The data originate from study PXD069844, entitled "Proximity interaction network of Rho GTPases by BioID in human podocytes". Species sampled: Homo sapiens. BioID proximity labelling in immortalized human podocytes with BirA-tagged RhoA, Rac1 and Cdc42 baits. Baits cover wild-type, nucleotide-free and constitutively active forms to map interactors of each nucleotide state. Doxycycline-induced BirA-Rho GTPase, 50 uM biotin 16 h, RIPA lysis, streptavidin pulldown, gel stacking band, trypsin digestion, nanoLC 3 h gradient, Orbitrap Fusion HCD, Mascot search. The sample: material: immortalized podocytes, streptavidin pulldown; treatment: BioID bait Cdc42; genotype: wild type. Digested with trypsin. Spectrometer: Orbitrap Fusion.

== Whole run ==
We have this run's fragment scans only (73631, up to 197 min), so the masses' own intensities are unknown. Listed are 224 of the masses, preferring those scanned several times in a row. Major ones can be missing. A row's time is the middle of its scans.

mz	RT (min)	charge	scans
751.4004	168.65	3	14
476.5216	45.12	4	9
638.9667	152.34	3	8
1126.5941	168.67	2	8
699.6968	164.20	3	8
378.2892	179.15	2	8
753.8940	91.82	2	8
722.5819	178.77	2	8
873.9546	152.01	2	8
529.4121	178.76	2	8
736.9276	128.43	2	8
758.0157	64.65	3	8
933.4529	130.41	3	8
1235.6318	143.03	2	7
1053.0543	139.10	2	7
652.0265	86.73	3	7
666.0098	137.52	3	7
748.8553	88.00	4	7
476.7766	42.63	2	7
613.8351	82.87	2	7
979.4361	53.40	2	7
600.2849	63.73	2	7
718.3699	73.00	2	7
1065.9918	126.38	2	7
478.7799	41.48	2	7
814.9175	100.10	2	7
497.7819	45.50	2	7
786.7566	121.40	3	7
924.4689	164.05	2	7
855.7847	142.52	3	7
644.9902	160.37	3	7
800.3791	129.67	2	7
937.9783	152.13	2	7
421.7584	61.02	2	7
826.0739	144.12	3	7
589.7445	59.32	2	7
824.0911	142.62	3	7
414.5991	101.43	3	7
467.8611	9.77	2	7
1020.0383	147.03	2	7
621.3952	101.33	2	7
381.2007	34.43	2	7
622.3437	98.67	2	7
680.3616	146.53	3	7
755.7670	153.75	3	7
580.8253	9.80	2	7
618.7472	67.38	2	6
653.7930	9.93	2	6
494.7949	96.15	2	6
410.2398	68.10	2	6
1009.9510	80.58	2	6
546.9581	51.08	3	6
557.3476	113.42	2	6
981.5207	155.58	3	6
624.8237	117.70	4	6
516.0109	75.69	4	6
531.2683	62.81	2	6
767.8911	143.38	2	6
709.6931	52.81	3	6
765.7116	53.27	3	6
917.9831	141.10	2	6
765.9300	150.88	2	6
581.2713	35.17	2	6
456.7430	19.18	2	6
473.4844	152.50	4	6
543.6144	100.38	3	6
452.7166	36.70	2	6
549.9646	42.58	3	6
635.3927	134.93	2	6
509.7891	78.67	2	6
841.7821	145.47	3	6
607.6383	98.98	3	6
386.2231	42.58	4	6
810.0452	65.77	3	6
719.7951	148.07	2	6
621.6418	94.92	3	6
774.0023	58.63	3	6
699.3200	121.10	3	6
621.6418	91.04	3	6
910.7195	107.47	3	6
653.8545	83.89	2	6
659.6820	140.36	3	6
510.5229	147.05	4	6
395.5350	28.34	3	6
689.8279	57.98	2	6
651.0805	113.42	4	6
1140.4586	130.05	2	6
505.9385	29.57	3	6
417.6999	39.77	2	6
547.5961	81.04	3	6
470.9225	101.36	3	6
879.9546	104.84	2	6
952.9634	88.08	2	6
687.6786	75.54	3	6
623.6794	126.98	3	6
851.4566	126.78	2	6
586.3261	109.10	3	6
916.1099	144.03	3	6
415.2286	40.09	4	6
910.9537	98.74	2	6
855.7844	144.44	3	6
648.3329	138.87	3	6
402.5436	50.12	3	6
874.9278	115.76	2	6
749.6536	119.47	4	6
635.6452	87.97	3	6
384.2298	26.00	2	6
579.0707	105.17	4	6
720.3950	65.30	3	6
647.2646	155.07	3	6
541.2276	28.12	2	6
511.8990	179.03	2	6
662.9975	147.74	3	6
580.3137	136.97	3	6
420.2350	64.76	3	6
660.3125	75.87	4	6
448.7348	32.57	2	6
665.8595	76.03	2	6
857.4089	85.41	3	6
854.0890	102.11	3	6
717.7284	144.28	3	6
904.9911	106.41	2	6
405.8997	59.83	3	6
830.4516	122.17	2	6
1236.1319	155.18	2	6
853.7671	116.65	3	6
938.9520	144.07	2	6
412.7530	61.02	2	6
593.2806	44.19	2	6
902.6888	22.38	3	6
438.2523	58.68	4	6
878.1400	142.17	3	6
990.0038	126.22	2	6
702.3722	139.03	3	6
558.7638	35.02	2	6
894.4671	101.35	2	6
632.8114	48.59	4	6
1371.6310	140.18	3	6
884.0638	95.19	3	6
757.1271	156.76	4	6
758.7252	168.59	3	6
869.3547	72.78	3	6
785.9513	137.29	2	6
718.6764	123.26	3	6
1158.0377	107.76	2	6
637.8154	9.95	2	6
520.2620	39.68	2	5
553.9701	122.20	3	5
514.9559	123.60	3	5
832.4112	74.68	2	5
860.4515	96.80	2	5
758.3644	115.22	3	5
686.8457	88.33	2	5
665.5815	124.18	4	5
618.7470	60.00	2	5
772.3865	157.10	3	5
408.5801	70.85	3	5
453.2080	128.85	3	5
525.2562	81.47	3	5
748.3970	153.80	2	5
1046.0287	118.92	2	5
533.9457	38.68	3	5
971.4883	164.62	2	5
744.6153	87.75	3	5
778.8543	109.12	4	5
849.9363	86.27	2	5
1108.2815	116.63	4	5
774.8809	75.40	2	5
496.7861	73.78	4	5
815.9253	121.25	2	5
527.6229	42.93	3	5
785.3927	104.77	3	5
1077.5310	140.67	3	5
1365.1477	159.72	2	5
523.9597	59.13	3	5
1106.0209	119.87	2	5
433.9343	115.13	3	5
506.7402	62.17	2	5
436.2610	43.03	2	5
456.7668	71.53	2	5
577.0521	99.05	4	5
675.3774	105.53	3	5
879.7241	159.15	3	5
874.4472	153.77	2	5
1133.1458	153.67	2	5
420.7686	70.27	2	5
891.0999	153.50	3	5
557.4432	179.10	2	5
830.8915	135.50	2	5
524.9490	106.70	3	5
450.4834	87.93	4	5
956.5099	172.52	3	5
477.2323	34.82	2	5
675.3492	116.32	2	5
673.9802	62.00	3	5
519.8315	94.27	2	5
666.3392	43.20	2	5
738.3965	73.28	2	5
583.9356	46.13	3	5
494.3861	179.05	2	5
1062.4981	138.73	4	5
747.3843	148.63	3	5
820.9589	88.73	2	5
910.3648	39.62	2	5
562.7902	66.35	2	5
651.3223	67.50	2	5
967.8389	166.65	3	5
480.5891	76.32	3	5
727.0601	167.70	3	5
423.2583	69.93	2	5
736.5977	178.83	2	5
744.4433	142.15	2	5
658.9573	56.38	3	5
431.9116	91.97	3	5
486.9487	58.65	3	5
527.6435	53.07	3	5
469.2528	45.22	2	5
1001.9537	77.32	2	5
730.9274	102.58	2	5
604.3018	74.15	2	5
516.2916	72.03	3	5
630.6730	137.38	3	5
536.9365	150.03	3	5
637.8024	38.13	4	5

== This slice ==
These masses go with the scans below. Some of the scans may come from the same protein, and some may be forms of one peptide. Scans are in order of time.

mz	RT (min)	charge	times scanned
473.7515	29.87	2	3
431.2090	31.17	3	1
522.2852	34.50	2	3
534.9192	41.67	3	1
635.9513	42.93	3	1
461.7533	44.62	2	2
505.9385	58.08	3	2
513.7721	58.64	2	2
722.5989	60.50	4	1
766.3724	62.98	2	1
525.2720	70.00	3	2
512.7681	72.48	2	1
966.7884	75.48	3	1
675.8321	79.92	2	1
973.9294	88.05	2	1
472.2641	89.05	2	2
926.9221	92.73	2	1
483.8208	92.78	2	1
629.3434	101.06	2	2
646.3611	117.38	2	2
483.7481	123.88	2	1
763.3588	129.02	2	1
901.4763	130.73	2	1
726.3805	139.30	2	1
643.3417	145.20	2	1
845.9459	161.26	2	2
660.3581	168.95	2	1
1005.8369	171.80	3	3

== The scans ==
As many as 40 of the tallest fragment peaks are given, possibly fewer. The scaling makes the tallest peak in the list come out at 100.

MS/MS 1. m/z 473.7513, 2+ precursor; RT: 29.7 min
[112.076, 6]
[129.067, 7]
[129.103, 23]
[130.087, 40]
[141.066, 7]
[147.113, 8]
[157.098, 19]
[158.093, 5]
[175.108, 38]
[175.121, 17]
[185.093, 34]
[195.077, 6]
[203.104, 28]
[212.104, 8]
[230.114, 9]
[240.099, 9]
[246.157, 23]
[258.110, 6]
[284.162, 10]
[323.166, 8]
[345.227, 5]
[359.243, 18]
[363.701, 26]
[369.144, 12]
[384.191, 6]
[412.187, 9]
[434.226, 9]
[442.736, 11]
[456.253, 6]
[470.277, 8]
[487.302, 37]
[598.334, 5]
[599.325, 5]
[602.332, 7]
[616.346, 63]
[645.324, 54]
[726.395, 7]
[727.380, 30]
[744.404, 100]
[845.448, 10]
Fragment assignments: 175.121 [y1]; 246.157 [y2]; 359.243 [y3]; 487.302 [y4]; 616.346 [y5]; 744.404 [y6]; 845.448 [y7]; 203.104 [b2]; 158.093 [y1-NH3]; 470.277 [y4-NH3]; 598.334 [y5-H2O]; 726.395 [y6-H2O]; 727.380 [y6-NH3]; 363.701 [y6-H2O^2]; 185.093 [b2-H2O]; 175.108 [a2]; 212.104 [internal TQ-H2O]; 230.114 [internal TQ]; 240.099 [internal QE-H2O]; 258.110 [internal QE]
Putative IDs:
1. TTQEQLAR | 99%
Source protein: Ribosome-binding protein 1 (RRBP1, Q9P2E9)

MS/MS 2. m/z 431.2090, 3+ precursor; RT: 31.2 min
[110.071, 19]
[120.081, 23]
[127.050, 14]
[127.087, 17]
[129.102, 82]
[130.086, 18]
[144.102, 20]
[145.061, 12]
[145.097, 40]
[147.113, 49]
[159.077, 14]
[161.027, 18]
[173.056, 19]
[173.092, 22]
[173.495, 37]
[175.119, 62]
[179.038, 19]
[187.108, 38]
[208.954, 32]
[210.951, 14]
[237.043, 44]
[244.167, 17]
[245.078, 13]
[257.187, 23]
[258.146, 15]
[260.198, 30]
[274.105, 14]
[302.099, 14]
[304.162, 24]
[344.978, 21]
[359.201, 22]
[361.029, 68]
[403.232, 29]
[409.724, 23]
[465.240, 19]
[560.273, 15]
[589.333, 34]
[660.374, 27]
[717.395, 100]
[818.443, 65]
Fragment assignments: 175.119 [y1]; 304.162 [y2]; 403.232 [y3]; 589.333 [y4]; 660.374 [y5]; 717.395 [y6]; 359.201 [y6^2]; 818.443 [y7]; 409.724 [y7^2]; 560.273 [y10^2]; 173.092 [b2]; 465.240 [y8-H2O^2]; 145.097 [a2]; 145.061 [internal GD-CO]; 159.077 [internal TG]; 173.056 [internal GD]; 245.078 [internal DE]; 258.146 [internal AK(cm)]; 274.105 [internal TGD]; 302.099 [internal GDE]
Putative IDs:
1. ATGDETGAK(cm)VER | 75%
Source protein: Small ribosomal subunit protein eS1 (RPS3A, P61247), if the peptide is right

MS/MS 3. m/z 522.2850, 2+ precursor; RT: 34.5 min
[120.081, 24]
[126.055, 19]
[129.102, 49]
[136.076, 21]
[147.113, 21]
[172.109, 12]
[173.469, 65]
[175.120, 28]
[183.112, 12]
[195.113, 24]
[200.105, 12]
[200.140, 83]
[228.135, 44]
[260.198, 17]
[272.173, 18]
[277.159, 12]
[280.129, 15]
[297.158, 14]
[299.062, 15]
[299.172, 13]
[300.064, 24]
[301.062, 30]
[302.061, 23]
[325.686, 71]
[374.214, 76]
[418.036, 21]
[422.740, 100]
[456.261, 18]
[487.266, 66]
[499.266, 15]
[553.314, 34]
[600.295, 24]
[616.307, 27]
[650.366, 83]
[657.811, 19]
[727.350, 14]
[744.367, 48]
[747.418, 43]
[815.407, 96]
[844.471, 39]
Fragment assignments: 175.120 [y1]; 456.261 [y4]; 553.314 [y5]; 277.159 [y5^2]; 650.366 [y6]; 325.686 [y6^2]; 747.418 [y7]; 374.214 [y7^2]; 844.471 [y8]; 422.740 [y8^2]; 200.105 [b2]; 297.158 [b3]; 280.129 [b3-NH3]; 172.109 [a2]; 195.113 [internal PP]
Putative IDs:
1. QAPPPPPPSR | 99%
Source protein: Actin nucleation-promoting factor WASL (WASL, O00401)
Apparently also in the isolation window: NLAQEPSQR (2+), giving 228.135 [b2]; 299.172 [b3]; 487.266 [y4]; 616.307 [y5]; 744.367 [y6]; 815.407 [y7]

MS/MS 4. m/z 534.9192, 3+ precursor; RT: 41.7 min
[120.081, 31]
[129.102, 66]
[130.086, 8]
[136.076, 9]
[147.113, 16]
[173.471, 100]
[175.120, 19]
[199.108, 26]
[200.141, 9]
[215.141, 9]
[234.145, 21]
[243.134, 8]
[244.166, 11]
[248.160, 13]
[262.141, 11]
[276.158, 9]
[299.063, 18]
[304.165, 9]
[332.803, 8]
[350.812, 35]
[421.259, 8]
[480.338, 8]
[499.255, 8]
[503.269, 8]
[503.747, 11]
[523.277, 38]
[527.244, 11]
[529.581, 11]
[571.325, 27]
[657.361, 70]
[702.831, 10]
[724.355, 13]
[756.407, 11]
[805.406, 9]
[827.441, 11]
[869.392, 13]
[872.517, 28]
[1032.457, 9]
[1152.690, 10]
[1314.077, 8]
Fragment assignments: 175.120 [y1]; 523.277 [y4]; 262.141 [y4^2]; 724.355 [y6]; 571.325 [b5]; 120.081 [immonium F]
Putative IDs:
1. KTNNIFC(cm)SNPNHR | 85%
Source protein: Protein PML (PML, P29590)

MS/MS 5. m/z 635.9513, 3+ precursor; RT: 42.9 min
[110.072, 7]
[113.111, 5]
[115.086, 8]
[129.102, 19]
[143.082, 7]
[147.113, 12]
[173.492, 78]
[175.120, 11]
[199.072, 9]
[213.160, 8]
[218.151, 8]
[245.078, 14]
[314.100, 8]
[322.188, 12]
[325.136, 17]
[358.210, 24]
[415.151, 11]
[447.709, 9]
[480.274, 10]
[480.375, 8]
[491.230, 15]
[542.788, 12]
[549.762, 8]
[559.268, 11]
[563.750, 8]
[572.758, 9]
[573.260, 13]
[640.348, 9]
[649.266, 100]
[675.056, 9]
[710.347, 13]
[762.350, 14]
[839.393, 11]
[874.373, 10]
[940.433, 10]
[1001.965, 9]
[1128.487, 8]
Fragment assignments: 175.120 [y1]; 649.266 [y5]; 325.136 [y5^2]; 762.350 [y6]; 143.082 [b2]; 447.709 [b8^2]; 491.230 [b9^2]; 572.758 [b10^2]; 563.750 [b10-H2O^2]; 115.086 [a2]; 110.072 [immonium H]; 573.260 [b10^2+i]
Putative IDs:
1. AAQENKHDSYIPC(cm)SER | 90%
Source protein: ARF GTPase-activating protein GIT2 (GIT2, Q14161)

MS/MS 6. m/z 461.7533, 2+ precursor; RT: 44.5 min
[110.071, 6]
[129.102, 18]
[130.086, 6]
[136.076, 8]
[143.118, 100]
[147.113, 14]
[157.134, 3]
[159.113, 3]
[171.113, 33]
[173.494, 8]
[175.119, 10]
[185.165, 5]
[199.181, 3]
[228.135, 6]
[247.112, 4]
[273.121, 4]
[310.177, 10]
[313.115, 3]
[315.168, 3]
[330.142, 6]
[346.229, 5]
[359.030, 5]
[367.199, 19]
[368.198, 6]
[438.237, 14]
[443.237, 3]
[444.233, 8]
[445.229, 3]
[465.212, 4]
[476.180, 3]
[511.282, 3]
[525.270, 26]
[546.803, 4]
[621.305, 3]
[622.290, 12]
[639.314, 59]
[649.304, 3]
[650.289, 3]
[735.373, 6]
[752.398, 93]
Fragment assignments: 147.113 [y1]; 310.177 [y2]; 367.199 [y3]; 438.237 [y4]; 525.270 [y5]; 639.314 [y6]; 752.398 [y7]; 171.113 [b2]; 129.102 [y1-H2O]; 130.086 [y1-NH3]; 621.305 [y6-H2O]; 622.290 [y6-NH3]; 735.373 [y7-NH3]; 143.118 [a2]; 228.135 [internal IN]; 273.121 [internal NSA]; 315.168 [internal INS]; 330.142 [internal NSAG]; 136.076 [immonium Y]
Putative IDs:
1. AVINSAGYK | 99%
Source protein: Protein Niban 2 (NIBAN2, Q96TA1)

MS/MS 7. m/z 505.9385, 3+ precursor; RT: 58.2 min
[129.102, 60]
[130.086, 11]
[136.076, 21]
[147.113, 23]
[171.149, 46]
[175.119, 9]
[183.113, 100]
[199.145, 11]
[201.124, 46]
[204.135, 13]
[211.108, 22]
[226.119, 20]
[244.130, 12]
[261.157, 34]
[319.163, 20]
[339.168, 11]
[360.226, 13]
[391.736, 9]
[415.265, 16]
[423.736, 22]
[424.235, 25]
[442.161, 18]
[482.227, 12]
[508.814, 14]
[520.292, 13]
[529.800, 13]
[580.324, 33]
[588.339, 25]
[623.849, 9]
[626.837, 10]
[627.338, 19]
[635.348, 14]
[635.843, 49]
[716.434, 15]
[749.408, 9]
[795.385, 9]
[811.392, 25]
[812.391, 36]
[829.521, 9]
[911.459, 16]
Fragment assignments: 147.113 [y1]; 261.157 [y2]; 360.226 [y3]; 588.339 [y5]; 716.434 [y6]; 829.521 [y7]; 415.265 [y7^2]; 529.800 [y9^2]; 580.324 [y10^2]; 129.102 [y1-H2O]; 130.086 [y1-NH3]; 244.130 [y2-NH3]; 635.348 [y11-H2O^2]; 635.843 [y11-NH3^2]; 211.108 [b2-H2O]; 339.168 [b3-H2O]; 911.459 [b8-NH3]; 201.124 [a2]; 171.149 [internal VV-CO]; 199.145 [internal VV]
Putative IDs:
1. EVQTNDLKEVVNK | 99%
Source protein: Small ribosomal subunit protein eS1 (RPS3A, P61247)

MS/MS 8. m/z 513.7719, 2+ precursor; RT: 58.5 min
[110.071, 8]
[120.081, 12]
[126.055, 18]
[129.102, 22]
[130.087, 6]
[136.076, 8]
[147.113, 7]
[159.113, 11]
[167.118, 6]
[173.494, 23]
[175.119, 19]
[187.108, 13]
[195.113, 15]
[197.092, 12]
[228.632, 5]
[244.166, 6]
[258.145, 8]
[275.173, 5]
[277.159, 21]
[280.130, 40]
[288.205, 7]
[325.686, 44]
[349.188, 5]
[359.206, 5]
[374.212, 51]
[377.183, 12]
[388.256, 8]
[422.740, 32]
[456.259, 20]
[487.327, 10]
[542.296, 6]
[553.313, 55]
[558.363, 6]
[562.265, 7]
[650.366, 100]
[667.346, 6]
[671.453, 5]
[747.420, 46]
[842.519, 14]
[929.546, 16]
Compared with scan 3, this peptide measures about 17.03 Da lighter. The peaks in common include that scan's y4, y5, y5^2, y6, y6^2, y7, y7^2 and y8^2. Moved by the same mass: that scan's b3 to 280.130.
Fragment assignments: 175.119 [y1]; 359.206 [y3]; 456.259 [y4]; 553.313 [y5]; 277.159 [y5^2]; 650.366 [y6]; 325.686 [y6^2]; 747.420 [y7]; 374.212 [y7^2]; 422.740 [y8^2]; 280.130 [b3]; 377.183 [b4]; 349.188 [a4]; 167.118 [internal PP-CO]; 195.113 [internal PP]
Putative IDs:
1. (pyro)-QAPPPPPPSR | 99%
Source protein: Actin nucleation-promoting factor WASL (WASL, O00401)

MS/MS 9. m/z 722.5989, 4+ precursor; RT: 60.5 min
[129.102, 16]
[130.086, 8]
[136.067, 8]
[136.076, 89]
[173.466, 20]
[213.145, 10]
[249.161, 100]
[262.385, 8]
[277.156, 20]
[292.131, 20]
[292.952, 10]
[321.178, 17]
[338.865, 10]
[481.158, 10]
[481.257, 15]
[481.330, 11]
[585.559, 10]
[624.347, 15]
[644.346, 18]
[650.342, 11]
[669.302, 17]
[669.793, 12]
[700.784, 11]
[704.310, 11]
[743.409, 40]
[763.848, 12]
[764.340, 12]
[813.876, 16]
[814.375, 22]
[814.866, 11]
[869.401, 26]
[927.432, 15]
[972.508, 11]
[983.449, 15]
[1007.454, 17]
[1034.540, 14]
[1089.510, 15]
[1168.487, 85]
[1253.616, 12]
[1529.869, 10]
Fragment assignments: 1089.510 [y10]; 813.876 [y15^2]; 927.432 [y17^2]; 644.346 [b6]; 743.409 [b7]; 1034.540 [b9]; 129.102 [y1-H2O]; 130.086 [y1-NH3]; 277.156 [y5-H2O^2]; 869.401 [y16-NH3^2]; 136.076 [immonium Y]; 814.375 [y15^2+i]
Putative IDs:
1. KQATTNVYQVQTGSEYTDTSNHSSLK | 60%
Source protein: ARF GTPase-activating protein GIT2 (GIT2, Q14161), if the peptide is right

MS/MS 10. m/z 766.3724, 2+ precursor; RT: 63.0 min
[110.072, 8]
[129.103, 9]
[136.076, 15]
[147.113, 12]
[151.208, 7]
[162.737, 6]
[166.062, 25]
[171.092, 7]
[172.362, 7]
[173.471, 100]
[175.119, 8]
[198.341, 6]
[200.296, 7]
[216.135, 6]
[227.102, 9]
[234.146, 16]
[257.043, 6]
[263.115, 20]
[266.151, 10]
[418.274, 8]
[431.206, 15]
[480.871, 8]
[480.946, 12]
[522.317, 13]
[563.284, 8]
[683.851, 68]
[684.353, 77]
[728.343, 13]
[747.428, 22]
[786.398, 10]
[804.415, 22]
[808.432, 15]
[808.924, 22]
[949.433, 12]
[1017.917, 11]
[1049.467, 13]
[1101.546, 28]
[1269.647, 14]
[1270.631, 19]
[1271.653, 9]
Fragment assignments: 147.113 [y1]; 234.146 [y2]; 418.274 [y4]; 804.415 [y8]; 1101.546 [y11]; 1269.647 [y13]; 683.851 [y14^2]; 166.062 [b1]; 263.115 [b2]; 431.206 [b4]; 728.343 [b7]; 129.103 [y1-H2O]; 216.135 [y2-H2O]; 786.398 [y8-H2O]; 266.151 [internal PPA]; 563.284 [internal PPAPAE]; 110.072 [immonium H]; 684.353 [y14^2+i]
Putative IDs:
1. (fo)-HPPAPAEPSSDLASK | 85%
Source protein: Ribosome-binding protein 1 (RRBP1, Q9P2E9)

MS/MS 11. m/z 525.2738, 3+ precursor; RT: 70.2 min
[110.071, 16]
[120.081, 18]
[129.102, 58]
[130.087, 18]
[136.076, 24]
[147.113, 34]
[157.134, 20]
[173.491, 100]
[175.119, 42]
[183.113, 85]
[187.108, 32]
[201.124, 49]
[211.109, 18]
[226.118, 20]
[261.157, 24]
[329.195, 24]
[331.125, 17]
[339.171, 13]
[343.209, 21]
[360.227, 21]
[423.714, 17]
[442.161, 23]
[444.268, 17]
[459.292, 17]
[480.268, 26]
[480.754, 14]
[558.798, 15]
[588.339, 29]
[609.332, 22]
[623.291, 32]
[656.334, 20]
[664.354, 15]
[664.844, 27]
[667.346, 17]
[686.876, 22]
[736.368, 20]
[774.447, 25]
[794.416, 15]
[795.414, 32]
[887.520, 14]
Against scan 7, this peptide measures about 58.01 Da heavier. The peaks in common include scan 7's y1, y2, y3 and y5. Shifted by that mass, divided by the ion's charge: scan 7's y6 to 774.447, y7 to 887.520, y7^2 to 444.268, y9^2 to 558.798, y10^2 to 609.332.
Fragment assignments: 147.113 [y1]; 261.157 [y2]; 360.227 [y3]; 459.292 [y4]; 588.339 [y5]; 774.447 [y6]; 887.520 [y7]; 444.268 [y7^2]; 558.798 [y9^2]; 609.332 [y10^2]; 129.102 [y1-H2O]; 130.087 [y1-NH3]; 664.354 [y11-H2O^2]; 664.844 [y11-NH3^2]; 211.109 [b2-H2O]; 339.171 [b3-H2O]; 201.124 [a2]; 331.125 [internal TND]
Putative IDs:
1. EVQTNDLK(cm)EVVNK | 75%
Source protein: Small ribosomal subunit protein eS1 (RPS3A, P61247), if the peptide is right

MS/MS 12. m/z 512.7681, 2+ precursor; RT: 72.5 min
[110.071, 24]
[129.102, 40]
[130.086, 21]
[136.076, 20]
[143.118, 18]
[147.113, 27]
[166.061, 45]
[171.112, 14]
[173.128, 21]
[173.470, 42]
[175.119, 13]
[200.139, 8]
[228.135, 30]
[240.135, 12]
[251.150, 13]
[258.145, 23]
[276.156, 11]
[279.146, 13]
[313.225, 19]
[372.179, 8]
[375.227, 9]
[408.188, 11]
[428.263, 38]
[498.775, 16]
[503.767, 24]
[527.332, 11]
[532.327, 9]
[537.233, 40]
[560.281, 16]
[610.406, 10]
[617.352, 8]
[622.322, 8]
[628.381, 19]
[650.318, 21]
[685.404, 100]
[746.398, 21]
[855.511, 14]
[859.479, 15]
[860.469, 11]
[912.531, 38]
Fragment assignments: 147.113 [y1]; 276.156 [y2]; 375.227 [y3]; 617.352 [y5]; 746.398 [y6]; 859.479 [y7]; 166.061 [b1]; 279.146 [b2]; 408.188 [b3]; 537.233 [b4]; 650.318 [b5]; 129.102 [y1-H2O]; 130.086 [y1-NH3]; 258.145 [y2-H2O]; 251.150 [a2]; 622.322 [a5]; 503.767 [precursor-H2O^2]; 372.179 [internal LEE]; 110.071 [immonium H]
Putative IDs:
1. (fo)-HLEEIVEK | 90%
Source protein: Ribosome-binding protein 1 (RRBP1, Q9P2E9)

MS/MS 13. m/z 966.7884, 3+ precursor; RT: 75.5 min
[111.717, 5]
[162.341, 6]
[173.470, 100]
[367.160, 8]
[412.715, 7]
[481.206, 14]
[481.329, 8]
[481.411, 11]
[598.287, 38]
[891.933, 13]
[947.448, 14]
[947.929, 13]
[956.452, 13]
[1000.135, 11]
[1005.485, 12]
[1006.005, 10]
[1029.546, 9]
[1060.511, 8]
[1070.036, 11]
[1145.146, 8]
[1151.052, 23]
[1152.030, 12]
Fragment assignments: 1029.546 [y9]; 891.933 [y16^2]; 1005.485 [y18^2]; 1151.052 [y20^2]; 598.287 [b6]; 947.448 [y17-NH3^2]; 1060.511 [y19-H2O^2]; 367.160 [b4-H2O]; 481.206 [b5-H2O]
Putative IDs:
1. (pyro)-QATTNVYQVQTGSEYTDTSNHSSLKR | 60%
Source protein: ARF GTPase-activating protein GIT2 (GIT2, Q14161), if the peptide is right

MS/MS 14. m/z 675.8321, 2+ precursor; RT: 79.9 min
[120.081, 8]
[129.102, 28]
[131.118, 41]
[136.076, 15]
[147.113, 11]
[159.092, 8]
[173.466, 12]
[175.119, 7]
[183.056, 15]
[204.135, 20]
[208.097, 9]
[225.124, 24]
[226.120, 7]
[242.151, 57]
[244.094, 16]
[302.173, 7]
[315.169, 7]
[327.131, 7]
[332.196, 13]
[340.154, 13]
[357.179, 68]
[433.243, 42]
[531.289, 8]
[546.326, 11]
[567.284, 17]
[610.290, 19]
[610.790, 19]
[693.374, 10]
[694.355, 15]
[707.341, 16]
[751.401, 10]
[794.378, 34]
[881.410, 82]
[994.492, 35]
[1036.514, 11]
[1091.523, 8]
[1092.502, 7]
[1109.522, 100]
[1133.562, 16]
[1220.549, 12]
Fragment assignments: 147.113 [y1]; 204.135 [y2]; 332.196 [y3]; 433.243 [y4]; 546.326 [y5]; 707.341 [y6]; 794.378 [y7]; 881.410 [y8]; 994.492 [y9]; 1109.522 [y10]; 242.151 [b2]; 357.179 [b3]; 129.102 [y1-H2O]; 315.169 [y3-NH3]; 1091.523 [y10-H2O]; 1092.502 [y10-NH3]; 1220.549 [y11-NH3]; 610.290 [y11-H2O^2]; 225.124 [b2-NH3]; 340.154 [b3-NH3]; 244.094 [internal QD]; 610.790 [y11-H2O^2+i]
Putative IDs:
1. LQDLSSC(cm)ITQGK | 99%
Source protein: Protein PML (PML, P29590)

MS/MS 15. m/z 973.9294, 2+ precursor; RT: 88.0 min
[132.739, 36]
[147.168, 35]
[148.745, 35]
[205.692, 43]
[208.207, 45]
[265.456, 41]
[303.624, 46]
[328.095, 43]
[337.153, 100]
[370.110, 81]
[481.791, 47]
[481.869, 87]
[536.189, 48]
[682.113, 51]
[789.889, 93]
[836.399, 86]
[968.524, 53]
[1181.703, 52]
Fragment assignments: 836.399 [y7]; 370.110 [b3]; 536.189 [b5-H2O]
Putative IDs:
1. (pyro)-QPC(cm)PSESDIITEEDKSK | 60%
Source protein: PC4 and SFRS1-interacting protein (PSIP1, O75475), if the peptide is right

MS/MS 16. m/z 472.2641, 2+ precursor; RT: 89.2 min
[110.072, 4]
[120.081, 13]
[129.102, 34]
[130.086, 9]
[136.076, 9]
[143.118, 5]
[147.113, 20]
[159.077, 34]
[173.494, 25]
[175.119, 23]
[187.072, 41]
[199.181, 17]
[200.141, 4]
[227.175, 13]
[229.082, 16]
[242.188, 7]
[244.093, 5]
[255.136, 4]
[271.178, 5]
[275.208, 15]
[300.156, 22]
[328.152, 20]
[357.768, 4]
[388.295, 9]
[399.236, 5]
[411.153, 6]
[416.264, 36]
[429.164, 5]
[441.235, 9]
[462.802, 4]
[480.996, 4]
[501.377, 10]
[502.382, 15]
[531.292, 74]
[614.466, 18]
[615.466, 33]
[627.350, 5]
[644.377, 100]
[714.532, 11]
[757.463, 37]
Fragment assignments: 175.119 [y1]; 416.264 [y3]; 531.292 [y4]; 644.377 [y5]; 757.463 [y6]; 187.072 [b2]; 300.156 [b3]; 271.178 [y2-NH3]; 399.236 [y3-NH3]; 627.350 [y5-NH3]; 159.077 [a2]; 199.181 [internal LL-CO]; 227.175 [internal LL]; 244.093 [internal DQ]
Putative IDs:
1. DALLDQIR | 99%
Source protein: Actin nucleation-promoting factor WASL (WASL, O00401)

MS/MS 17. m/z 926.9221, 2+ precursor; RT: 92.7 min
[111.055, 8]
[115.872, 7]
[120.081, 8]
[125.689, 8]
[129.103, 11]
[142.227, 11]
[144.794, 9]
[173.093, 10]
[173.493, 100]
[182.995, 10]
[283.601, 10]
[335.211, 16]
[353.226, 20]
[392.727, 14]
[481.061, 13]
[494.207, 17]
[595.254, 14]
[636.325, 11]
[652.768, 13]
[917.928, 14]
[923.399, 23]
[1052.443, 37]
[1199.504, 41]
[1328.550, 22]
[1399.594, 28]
Fragment assignments: 494.207 [y4]; 595.254 [y5]; 923.399 [y8]; 1052.443 [y9]; 1199.504 [y10]; 1328.550 [y11]; 1399.594 [y12]; 353.226 [b3]; 335.211 [b3-H2O]; 917.928 [precursor-H2O^2]; 173.093 [internal TA]; 120.081 [immonium F]
Putative IDs:
1. (pyro)-QKLTAEFEEAQTSAC(cm)R | 90%
Source protein: Ribosome-binding protein 1 (RRBP1, Q9P2E9)

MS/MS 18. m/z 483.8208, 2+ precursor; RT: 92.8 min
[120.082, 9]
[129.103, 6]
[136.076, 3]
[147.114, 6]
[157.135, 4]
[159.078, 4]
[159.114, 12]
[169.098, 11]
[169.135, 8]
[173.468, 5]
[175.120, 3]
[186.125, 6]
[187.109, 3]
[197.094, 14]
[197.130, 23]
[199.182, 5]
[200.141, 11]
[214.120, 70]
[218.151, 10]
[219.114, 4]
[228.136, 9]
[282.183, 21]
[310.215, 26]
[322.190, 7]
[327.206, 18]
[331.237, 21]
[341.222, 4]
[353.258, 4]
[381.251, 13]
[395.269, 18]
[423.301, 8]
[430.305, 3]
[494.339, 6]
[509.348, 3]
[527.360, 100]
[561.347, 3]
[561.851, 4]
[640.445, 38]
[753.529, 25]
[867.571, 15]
Fragment assignments: 147.114 [y1]; 218.151 [y2]; 331.237 [y3]; 430.305 [y4]; 527.360 [y5]; 640.445 [y6]; 753.529 [y7]; 867.571 [y8]; 214.120 [b2]; 327.206 [b3]; 129.103 [y1-H2O]; 200.141 [y2-H2O]; 197.094 [b2-NH3]; 186.125 [a2]; 169.135 [internal PV-CO]; 197.130 [internal PV]; 228.136 [internal NI]; 310.215 [internal IPV]; 341.222 [internal NII]; 381.251 [internal PVIA]; 423.301 [internal IIPV]
Putative IDs:
1. VNIIPVIAK | 99%
Source protein: Septin-10 (SEPTIN10, Q9P0V9) (or a close relative)

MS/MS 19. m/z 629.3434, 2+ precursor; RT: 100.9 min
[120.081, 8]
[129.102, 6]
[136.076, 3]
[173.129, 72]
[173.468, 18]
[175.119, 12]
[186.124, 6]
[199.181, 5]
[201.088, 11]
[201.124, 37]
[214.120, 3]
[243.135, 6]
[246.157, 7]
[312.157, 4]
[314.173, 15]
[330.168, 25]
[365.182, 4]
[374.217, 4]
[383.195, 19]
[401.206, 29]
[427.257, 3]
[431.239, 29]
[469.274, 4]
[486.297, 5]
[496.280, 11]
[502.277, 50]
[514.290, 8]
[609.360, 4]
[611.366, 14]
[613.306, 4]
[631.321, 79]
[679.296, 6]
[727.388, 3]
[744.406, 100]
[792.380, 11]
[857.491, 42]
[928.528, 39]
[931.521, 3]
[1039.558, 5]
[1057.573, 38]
Fragment assignments: 175.119 [y1]; 246.157 [y2]; 374.217 [y3]; 431.239 [y4]; 502.277 [y5]; 631.321 [y6]; 744.406 [y7]; 857.491 [y8]; 928.528 [y9]; 1057.573 [y10]; 201.124 [b2]; 330.168 [b3]; 401.206 [b4]; 514.290 [b5]; 613.306 [y6-H2O]; 1039.558 [y10-H2O]; 312.157 [b3-H2O]; 383.195 [b4-H2O]; 496.280 [b5-H2O]; 609.360 [b6-H2O]; 173.129 [a2]; 486.297 [a5]; 201.088 [internal EA]; 243.135 [internal IE]; 314.173 [internal IEA]; 427.257 [internal IEAL]
Putative IDs:
1. SIEALLEAGQAR | 99%
Source protein: Ribosome-binding protein 1 (RRBP1, Q9P2E9)

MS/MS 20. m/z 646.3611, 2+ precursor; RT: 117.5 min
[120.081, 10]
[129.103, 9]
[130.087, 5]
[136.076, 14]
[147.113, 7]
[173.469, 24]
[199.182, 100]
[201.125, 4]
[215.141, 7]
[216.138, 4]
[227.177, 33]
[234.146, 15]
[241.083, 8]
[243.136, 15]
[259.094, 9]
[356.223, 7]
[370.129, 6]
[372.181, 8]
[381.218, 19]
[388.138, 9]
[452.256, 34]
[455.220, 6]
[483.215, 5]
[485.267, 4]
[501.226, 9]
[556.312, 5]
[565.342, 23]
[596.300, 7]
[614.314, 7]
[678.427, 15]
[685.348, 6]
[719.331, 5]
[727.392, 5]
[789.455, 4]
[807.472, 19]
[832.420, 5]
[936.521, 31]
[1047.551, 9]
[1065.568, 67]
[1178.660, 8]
Fragment assignments: 147.113 [y1]; 234.146 [y2]; 381.218 [y3]; 452.256 [y4]; 565.342 [y5]; 678.427 [y6]; 807.472 [y7]; 936.521 [y8]; 1065.568 [y9]; 227.177 [b2]; 356.223 [b3]; 485.267 [b4]; 614.314 [b5]; 727.392 [b6]; 129.103 [y1-H2O]; 130.087 [y1-NH3]; 216.138 [y2-H2O]; 789.455 [y7-H2O]; 1047.551 [y9-H2O]; 596.300 [b5-H2O]; 199.182 [a2]; 215.141 [internal LE-CO]; 241.083 [internal EE-H2O]; 243.136 [internal LE]; 259.094 [internal EE]; 370.129 [internal EEE-H2O]; 372.181 [internal LEE]; 388.138 [internal EEE]; 501.226 [internal LEEE]; 120.081 [immonium F]
Putative IDs:
1. LLEEEIIAFSK | 99%
Source protein: Septin-10 (SEPTIN10, Q9P0V9)

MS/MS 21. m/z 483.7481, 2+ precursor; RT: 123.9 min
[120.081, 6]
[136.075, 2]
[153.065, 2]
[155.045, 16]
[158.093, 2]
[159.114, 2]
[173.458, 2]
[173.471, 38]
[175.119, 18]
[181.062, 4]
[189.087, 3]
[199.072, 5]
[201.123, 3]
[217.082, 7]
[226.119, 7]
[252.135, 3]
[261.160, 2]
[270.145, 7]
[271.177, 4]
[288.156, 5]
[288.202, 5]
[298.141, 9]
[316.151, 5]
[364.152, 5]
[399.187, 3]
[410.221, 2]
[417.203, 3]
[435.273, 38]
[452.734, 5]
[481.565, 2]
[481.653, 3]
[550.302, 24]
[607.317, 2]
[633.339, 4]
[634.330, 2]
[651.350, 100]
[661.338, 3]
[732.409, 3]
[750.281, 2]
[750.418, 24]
Fragment assignments: 261.160 [y2]; 651.350 [y5]; 750.418 [y6]; 217.082 [b2]; 316.151 [b3]; 633.339 [y5-H2O]; 634.330 [y5-NH3]; 732.409 [y6-H2O]; 199.072 [b2-H2O]; 298.141 [b3-H2O]; 189.087 [a2]; 288.156 [a3]; 120.081 [immonium F]
Putative IDs:
1. SEVDKFNK | 80%
Source protein: Xanthine dehydrogenase/oxidase (XDH, P47989), if the peptide is right

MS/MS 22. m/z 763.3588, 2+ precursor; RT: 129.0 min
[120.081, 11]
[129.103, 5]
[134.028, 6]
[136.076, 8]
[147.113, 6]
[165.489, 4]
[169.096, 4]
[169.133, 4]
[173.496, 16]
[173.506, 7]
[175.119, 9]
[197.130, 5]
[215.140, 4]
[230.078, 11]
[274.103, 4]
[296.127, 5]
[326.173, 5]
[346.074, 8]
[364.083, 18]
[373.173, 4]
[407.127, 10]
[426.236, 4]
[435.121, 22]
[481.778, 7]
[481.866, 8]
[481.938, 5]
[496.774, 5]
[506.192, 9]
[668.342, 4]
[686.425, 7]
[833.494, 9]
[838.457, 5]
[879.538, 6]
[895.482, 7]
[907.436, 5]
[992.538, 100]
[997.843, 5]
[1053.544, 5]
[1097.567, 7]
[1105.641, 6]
Fragment assignments: 175.119 [y1]; 668.342 [y6]; 838.457 [y8]; 895.482 [y9]; 992.538 [y10]; 496.774 [y10^2]; 364.083 [b3]; 435.121 [b4]; 346.074 [b3-H2O]; 134.028 [a1]; 407.127 [a4]; 169.133 [internal VP-CO]; 197.130 [internal VP]; 274.103 [internal SDA]; 373.173 [internal SDAV]; 120.081 [immonium F]
Putative IDs:
1. C(cm)SDAVPGGLFGFAAR | 99%
Source protein: Gem-associated protein 5 (GEMIN5, Q8TEQ6)

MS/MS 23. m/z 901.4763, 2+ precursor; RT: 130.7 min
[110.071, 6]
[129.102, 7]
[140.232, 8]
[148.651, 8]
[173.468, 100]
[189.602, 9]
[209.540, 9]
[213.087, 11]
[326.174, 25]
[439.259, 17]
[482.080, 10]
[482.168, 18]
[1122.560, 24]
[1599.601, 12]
Fragment assignments: 1122.560 [y9]; 213.087 [b2]; 326.174 [b3]; 439.259 [b4]; 110.071 [immonium H]
Putative IDs:
1. (fo)-SPLLQLPHIEEDNLR | 35%
Source protein: Translocation protein SEC63 homolog (SEC63, Q9UGP8), if the peptide is right

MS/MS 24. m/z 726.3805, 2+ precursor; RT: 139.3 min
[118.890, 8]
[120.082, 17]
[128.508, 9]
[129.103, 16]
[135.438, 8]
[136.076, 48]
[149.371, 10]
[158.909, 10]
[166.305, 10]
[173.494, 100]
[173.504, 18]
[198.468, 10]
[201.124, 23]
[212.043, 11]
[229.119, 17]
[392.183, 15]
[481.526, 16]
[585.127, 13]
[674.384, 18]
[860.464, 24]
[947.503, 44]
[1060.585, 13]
Fragment assignments: 674.384 [y6]; 860.464 [y7]; 947.503 [y8]; 1060.585 [y9]; 229.119 [b2]; 392.183 [b3]; 201.124 [a2]; 136.076 [immonium Y]
Putative IDs:
1. DLYLSWGTVLER | 90%
Source protein: Gem-associated protein 5 (GEMIN5, Q8TEQ6)

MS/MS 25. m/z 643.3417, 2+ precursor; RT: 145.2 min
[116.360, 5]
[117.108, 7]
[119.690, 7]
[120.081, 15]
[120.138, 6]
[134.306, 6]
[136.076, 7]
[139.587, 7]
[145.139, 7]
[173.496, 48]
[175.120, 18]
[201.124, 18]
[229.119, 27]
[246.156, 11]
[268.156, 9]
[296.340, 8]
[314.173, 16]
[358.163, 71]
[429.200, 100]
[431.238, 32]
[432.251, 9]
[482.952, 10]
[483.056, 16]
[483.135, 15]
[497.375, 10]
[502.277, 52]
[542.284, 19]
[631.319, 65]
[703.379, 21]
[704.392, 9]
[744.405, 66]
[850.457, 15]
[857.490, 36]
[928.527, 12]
Against scan 19, this peptide measures about 28.00 Da heavier. Recurring here: scan 19's y1, y2, y4, y5, y6, y7, y8 and y9. Shifted by that mass: scan 19's b2 to 229.119, b3 to 358.163, b4 to 429.200, b5 to 542.284.
Fragment assignments: 175.120 [y1]; 246.156 [y2]; 431.238 [y4]; 502.277 [y5]; 631.319 [y6]; 744.405 [y7]; 857.490 [y8]; 928.527 [y9]; 229.119 [b2]; 358.163 [b3]; 429.200 [b4]; 542.284 [b5]; 201.124 [a2]; 314.173 [internal IEA]
Putative IDs:
1. (fo)-SIEALLEAGQAR | 85%
Source protein: Ribosome-binding protein 1 (RRBP1, Q9P2E9)

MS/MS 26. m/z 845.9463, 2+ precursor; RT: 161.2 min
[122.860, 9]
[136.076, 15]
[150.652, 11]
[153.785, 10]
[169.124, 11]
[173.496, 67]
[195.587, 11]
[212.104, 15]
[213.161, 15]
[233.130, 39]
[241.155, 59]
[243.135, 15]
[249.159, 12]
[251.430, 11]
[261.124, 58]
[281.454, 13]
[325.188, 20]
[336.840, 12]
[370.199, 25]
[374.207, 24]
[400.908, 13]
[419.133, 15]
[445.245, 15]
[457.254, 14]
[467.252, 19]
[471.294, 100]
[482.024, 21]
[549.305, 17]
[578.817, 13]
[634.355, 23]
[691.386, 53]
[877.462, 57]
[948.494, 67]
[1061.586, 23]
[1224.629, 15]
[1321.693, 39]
Fragment assignments: 471.294 [y4]; 634.355 [y5]; 691.386 [y6]; 877.462 [y7]; 948.494 [y8]; 1061.586 [y9]; 1224.629 [y10]; 1321.693 [y11]; 241.155 [b2]; 370.199 [b3]; 467.252 [b4]; 213.161 [a2]; 212.104 [internal PN]; 233.130 [internal PY-CO]; 261.124 [internal PY]; 325.188 [internal PNL]; 374.207 [internal PYI]; 445.245 [internal PYIA]; 136.076 [immonium Y]
Putative IDs:
1. (fo)-IVEPYIAWGYPNLK | 85%
Source protein: Large ribosomal subunit protein uL30 (RPL7, P18124)

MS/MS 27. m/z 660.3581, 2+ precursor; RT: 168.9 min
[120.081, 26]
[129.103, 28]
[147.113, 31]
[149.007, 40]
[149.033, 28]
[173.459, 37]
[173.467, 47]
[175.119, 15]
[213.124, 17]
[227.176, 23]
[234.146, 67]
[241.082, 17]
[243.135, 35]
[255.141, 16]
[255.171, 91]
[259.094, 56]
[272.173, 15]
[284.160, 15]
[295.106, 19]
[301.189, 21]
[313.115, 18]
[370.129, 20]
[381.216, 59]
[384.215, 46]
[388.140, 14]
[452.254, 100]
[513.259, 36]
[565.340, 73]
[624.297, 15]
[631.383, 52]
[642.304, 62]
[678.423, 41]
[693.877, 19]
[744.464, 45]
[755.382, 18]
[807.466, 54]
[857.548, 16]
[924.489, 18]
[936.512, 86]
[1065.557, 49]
Compared with scan 20, the neutral mass is about 27.99 Da heavier. Recurring here: that scan's y2, y3, y4, y5, y6, y7, y8 and y9. Shifted by that mass: that scan's b2 to 255.171, b3 to 384.215, b4 to 513.259, b5 to 642.304, b6 to 755.382.
Fragment assignments: 147.113 [y1]; 234.146 [y2]; 381.216 [y3]; 452.254 [y4]; 565.340 [y5]; 678.423 [y6]; 807.466 [y7]; 936.512 [y8]; 1065.557 [y9]; 255.171 [b2]; 384.215 [b3]; 513.259 [b4]; 642.304 [b5]; 755.382 [b6]; 129.103 [y1-H2O]; 624.297 [b5-H2O]; 227.176 [a2]; 241.082 [internal EE-H2O]; 243.135 [internal LE]; 259.094 [internal EE]; 370.129 [internal EEE-H2O]; 388.140 [internal EEE]; 120.081 [immonium F]
Putative IDs:
1. (fo)-LLEEEIIAFSK | 90%
Source protein: Septin-10 (SEPTIN10, Q9P0V9)

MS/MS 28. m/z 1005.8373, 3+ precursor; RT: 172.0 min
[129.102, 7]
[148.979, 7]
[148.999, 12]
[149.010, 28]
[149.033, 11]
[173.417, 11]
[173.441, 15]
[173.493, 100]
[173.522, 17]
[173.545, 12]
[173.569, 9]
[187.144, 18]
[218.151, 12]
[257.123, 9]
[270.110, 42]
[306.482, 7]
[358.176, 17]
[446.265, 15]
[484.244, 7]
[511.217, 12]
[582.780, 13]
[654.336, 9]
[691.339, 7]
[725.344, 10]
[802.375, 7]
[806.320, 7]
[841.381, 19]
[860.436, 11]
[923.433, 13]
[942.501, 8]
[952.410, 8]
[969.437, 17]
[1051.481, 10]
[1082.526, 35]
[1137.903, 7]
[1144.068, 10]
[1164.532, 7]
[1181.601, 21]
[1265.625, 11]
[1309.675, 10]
Fragment assignments: 218.151 [y2]; 446.265 [y4]; 841.381 [y7]; 969.437 [y8]; 1082.526 [y9]; 1181.601 [y10]; 1309.675 [y11]; 484.244 [b5]; 725.344 [b8]; 1265.625 [b13]; 129.102 [y1-H2O]; 952.410 [y8-NH3]; 582.780 [y10-NH3^2]; 187.144 [a2]; 270.110 [internal PGD]; 358.176 [internal TQQ]; 511.217 [internal PGDPGS]
Putative IDs:
1. TLPGDPGSPTDVQLVTQQVIQC(cm)AYDIAK | 90%
Source protein: ARF GTPase-activating protein GIT2 (GIT2, Q14161)

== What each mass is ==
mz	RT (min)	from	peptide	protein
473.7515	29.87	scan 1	TTQEQLAR	RRBP1
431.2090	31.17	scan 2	ATGDETGAK(cm)VER (uncertain)	RPS3A, if the peptide is right
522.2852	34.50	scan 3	QAPPPPPPSR	WASL
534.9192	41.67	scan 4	KTNNIFC(cm)SNPNHR	PML
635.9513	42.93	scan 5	AAQENKHDSYIPC(cm)SER	GIT2
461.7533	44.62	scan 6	AVINSAGYK	NIBAN2
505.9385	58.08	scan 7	EVQTNDLKEVVNK	RPS3A
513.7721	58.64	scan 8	(pyro)-QAPPPPPPSR	WASL
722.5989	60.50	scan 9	KQATTNVYQVQTGSEYTDTSNHSSLK (uncertain)	GIT2, if the peptide is right
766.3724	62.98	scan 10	(fo)-HPPAPAEPSSDLASK	RRBP1
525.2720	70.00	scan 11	EVQTNDLK(cm)EVVNK (uncertain)	RPS3A, if the peptide is right
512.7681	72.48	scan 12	(fo)-HLEEIVEK	RRBP1
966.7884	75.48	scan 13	(pyro)-QATTNVYQVQTGSEYTDTSNHSSLKR (uncertain)	GIT2, if the peptide is right
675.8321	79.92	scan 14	LQDLSSC(cm)ITQGK	PML
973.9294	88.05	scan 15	(pyro)-QPC(cm)PSESDIITEEDKSK (uncertain)	PSIP1, if the peptide is right
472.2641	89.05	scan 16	DALLDQIR	WASL
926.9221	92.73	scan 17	(pyro)-QKLTAEFEEAQTSAC(cm)R	RRBP1
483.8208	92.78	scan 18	VNIIPVIAK	SEPTIN10 (or a close relative)
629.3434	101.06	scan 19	SIEALLEAGQAR	RRBP1
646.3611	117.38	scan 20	LLEEEIIAFSK	SEPTIN10
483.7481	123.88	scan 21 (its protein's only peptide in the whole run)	SEVDKFNK (uncertain)	XDH, if the peptide is right (rests on one peptide)
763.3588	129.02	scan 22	C(cm)SDAVPGGLFGFAAR	GEMIN5
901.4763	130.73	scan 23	(fo)-SPLLQLPHIEEDNLR (only a guess)	SEC63, if the peptide is right
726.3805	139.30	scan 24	DLYLSWGTVLER	GEMIN5
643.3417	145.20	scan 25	(fo)-SIEALLEAGQAR	RRBP1
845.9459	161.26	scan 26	(fo)-IVEPYIAWGYPNLK	RPL7
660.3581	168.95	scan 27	(fo)-LLEEEIIAFSK	SEPTIN10
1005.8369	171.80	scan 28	TLPGDPGSPTDVQLVTQQVIQC(cm)AYDIAK	GIT2

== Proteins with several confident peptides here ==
- Scans 1, 10, 12, 17, 19 and 25: 5 peptides of Ribosome-binding protein 1 (RRBP1, Q9P2E9). These scans cover residues 959-970, 1099-1113, 1176-1183, 1309-1324 and 1376-1383 of its 1410 residues.
- Scans 3, 8 and 16: 2 peptides of Actin nucleation-promoting factor WASL (WASL, O00401). These scans cover residues 275-284 and 435-442 of its 505 residues.
- Scans 4 and 14: 2 peptides of Protein PML (PML, P29590). These scans cover residues 183-195 and 383-394 of its 882 residues.
- Scans 5 and 28: 2 peptides of ARF GTPase-activating protein GIT2 (GIT2, Q14161). These scans cover residues 660-675 and 717-744 of its 759 residues. Scans 9 and 13 may belong here too.
- Scans 18, 20 and 27: 2 peptides of Septin-10 (SEPTIN10, Q9P0V9). These scans cover residues 201-209 and 412-422 of its 454 residues. 1 of the peptides could also come from a close relative.
- Scans 22 and 24: 2 peptides of Gem-associated protein 5 (GEMIN5, Q8TEQ6). These scans cover residues 19-33 and 1024-1035 of its 1508 residues.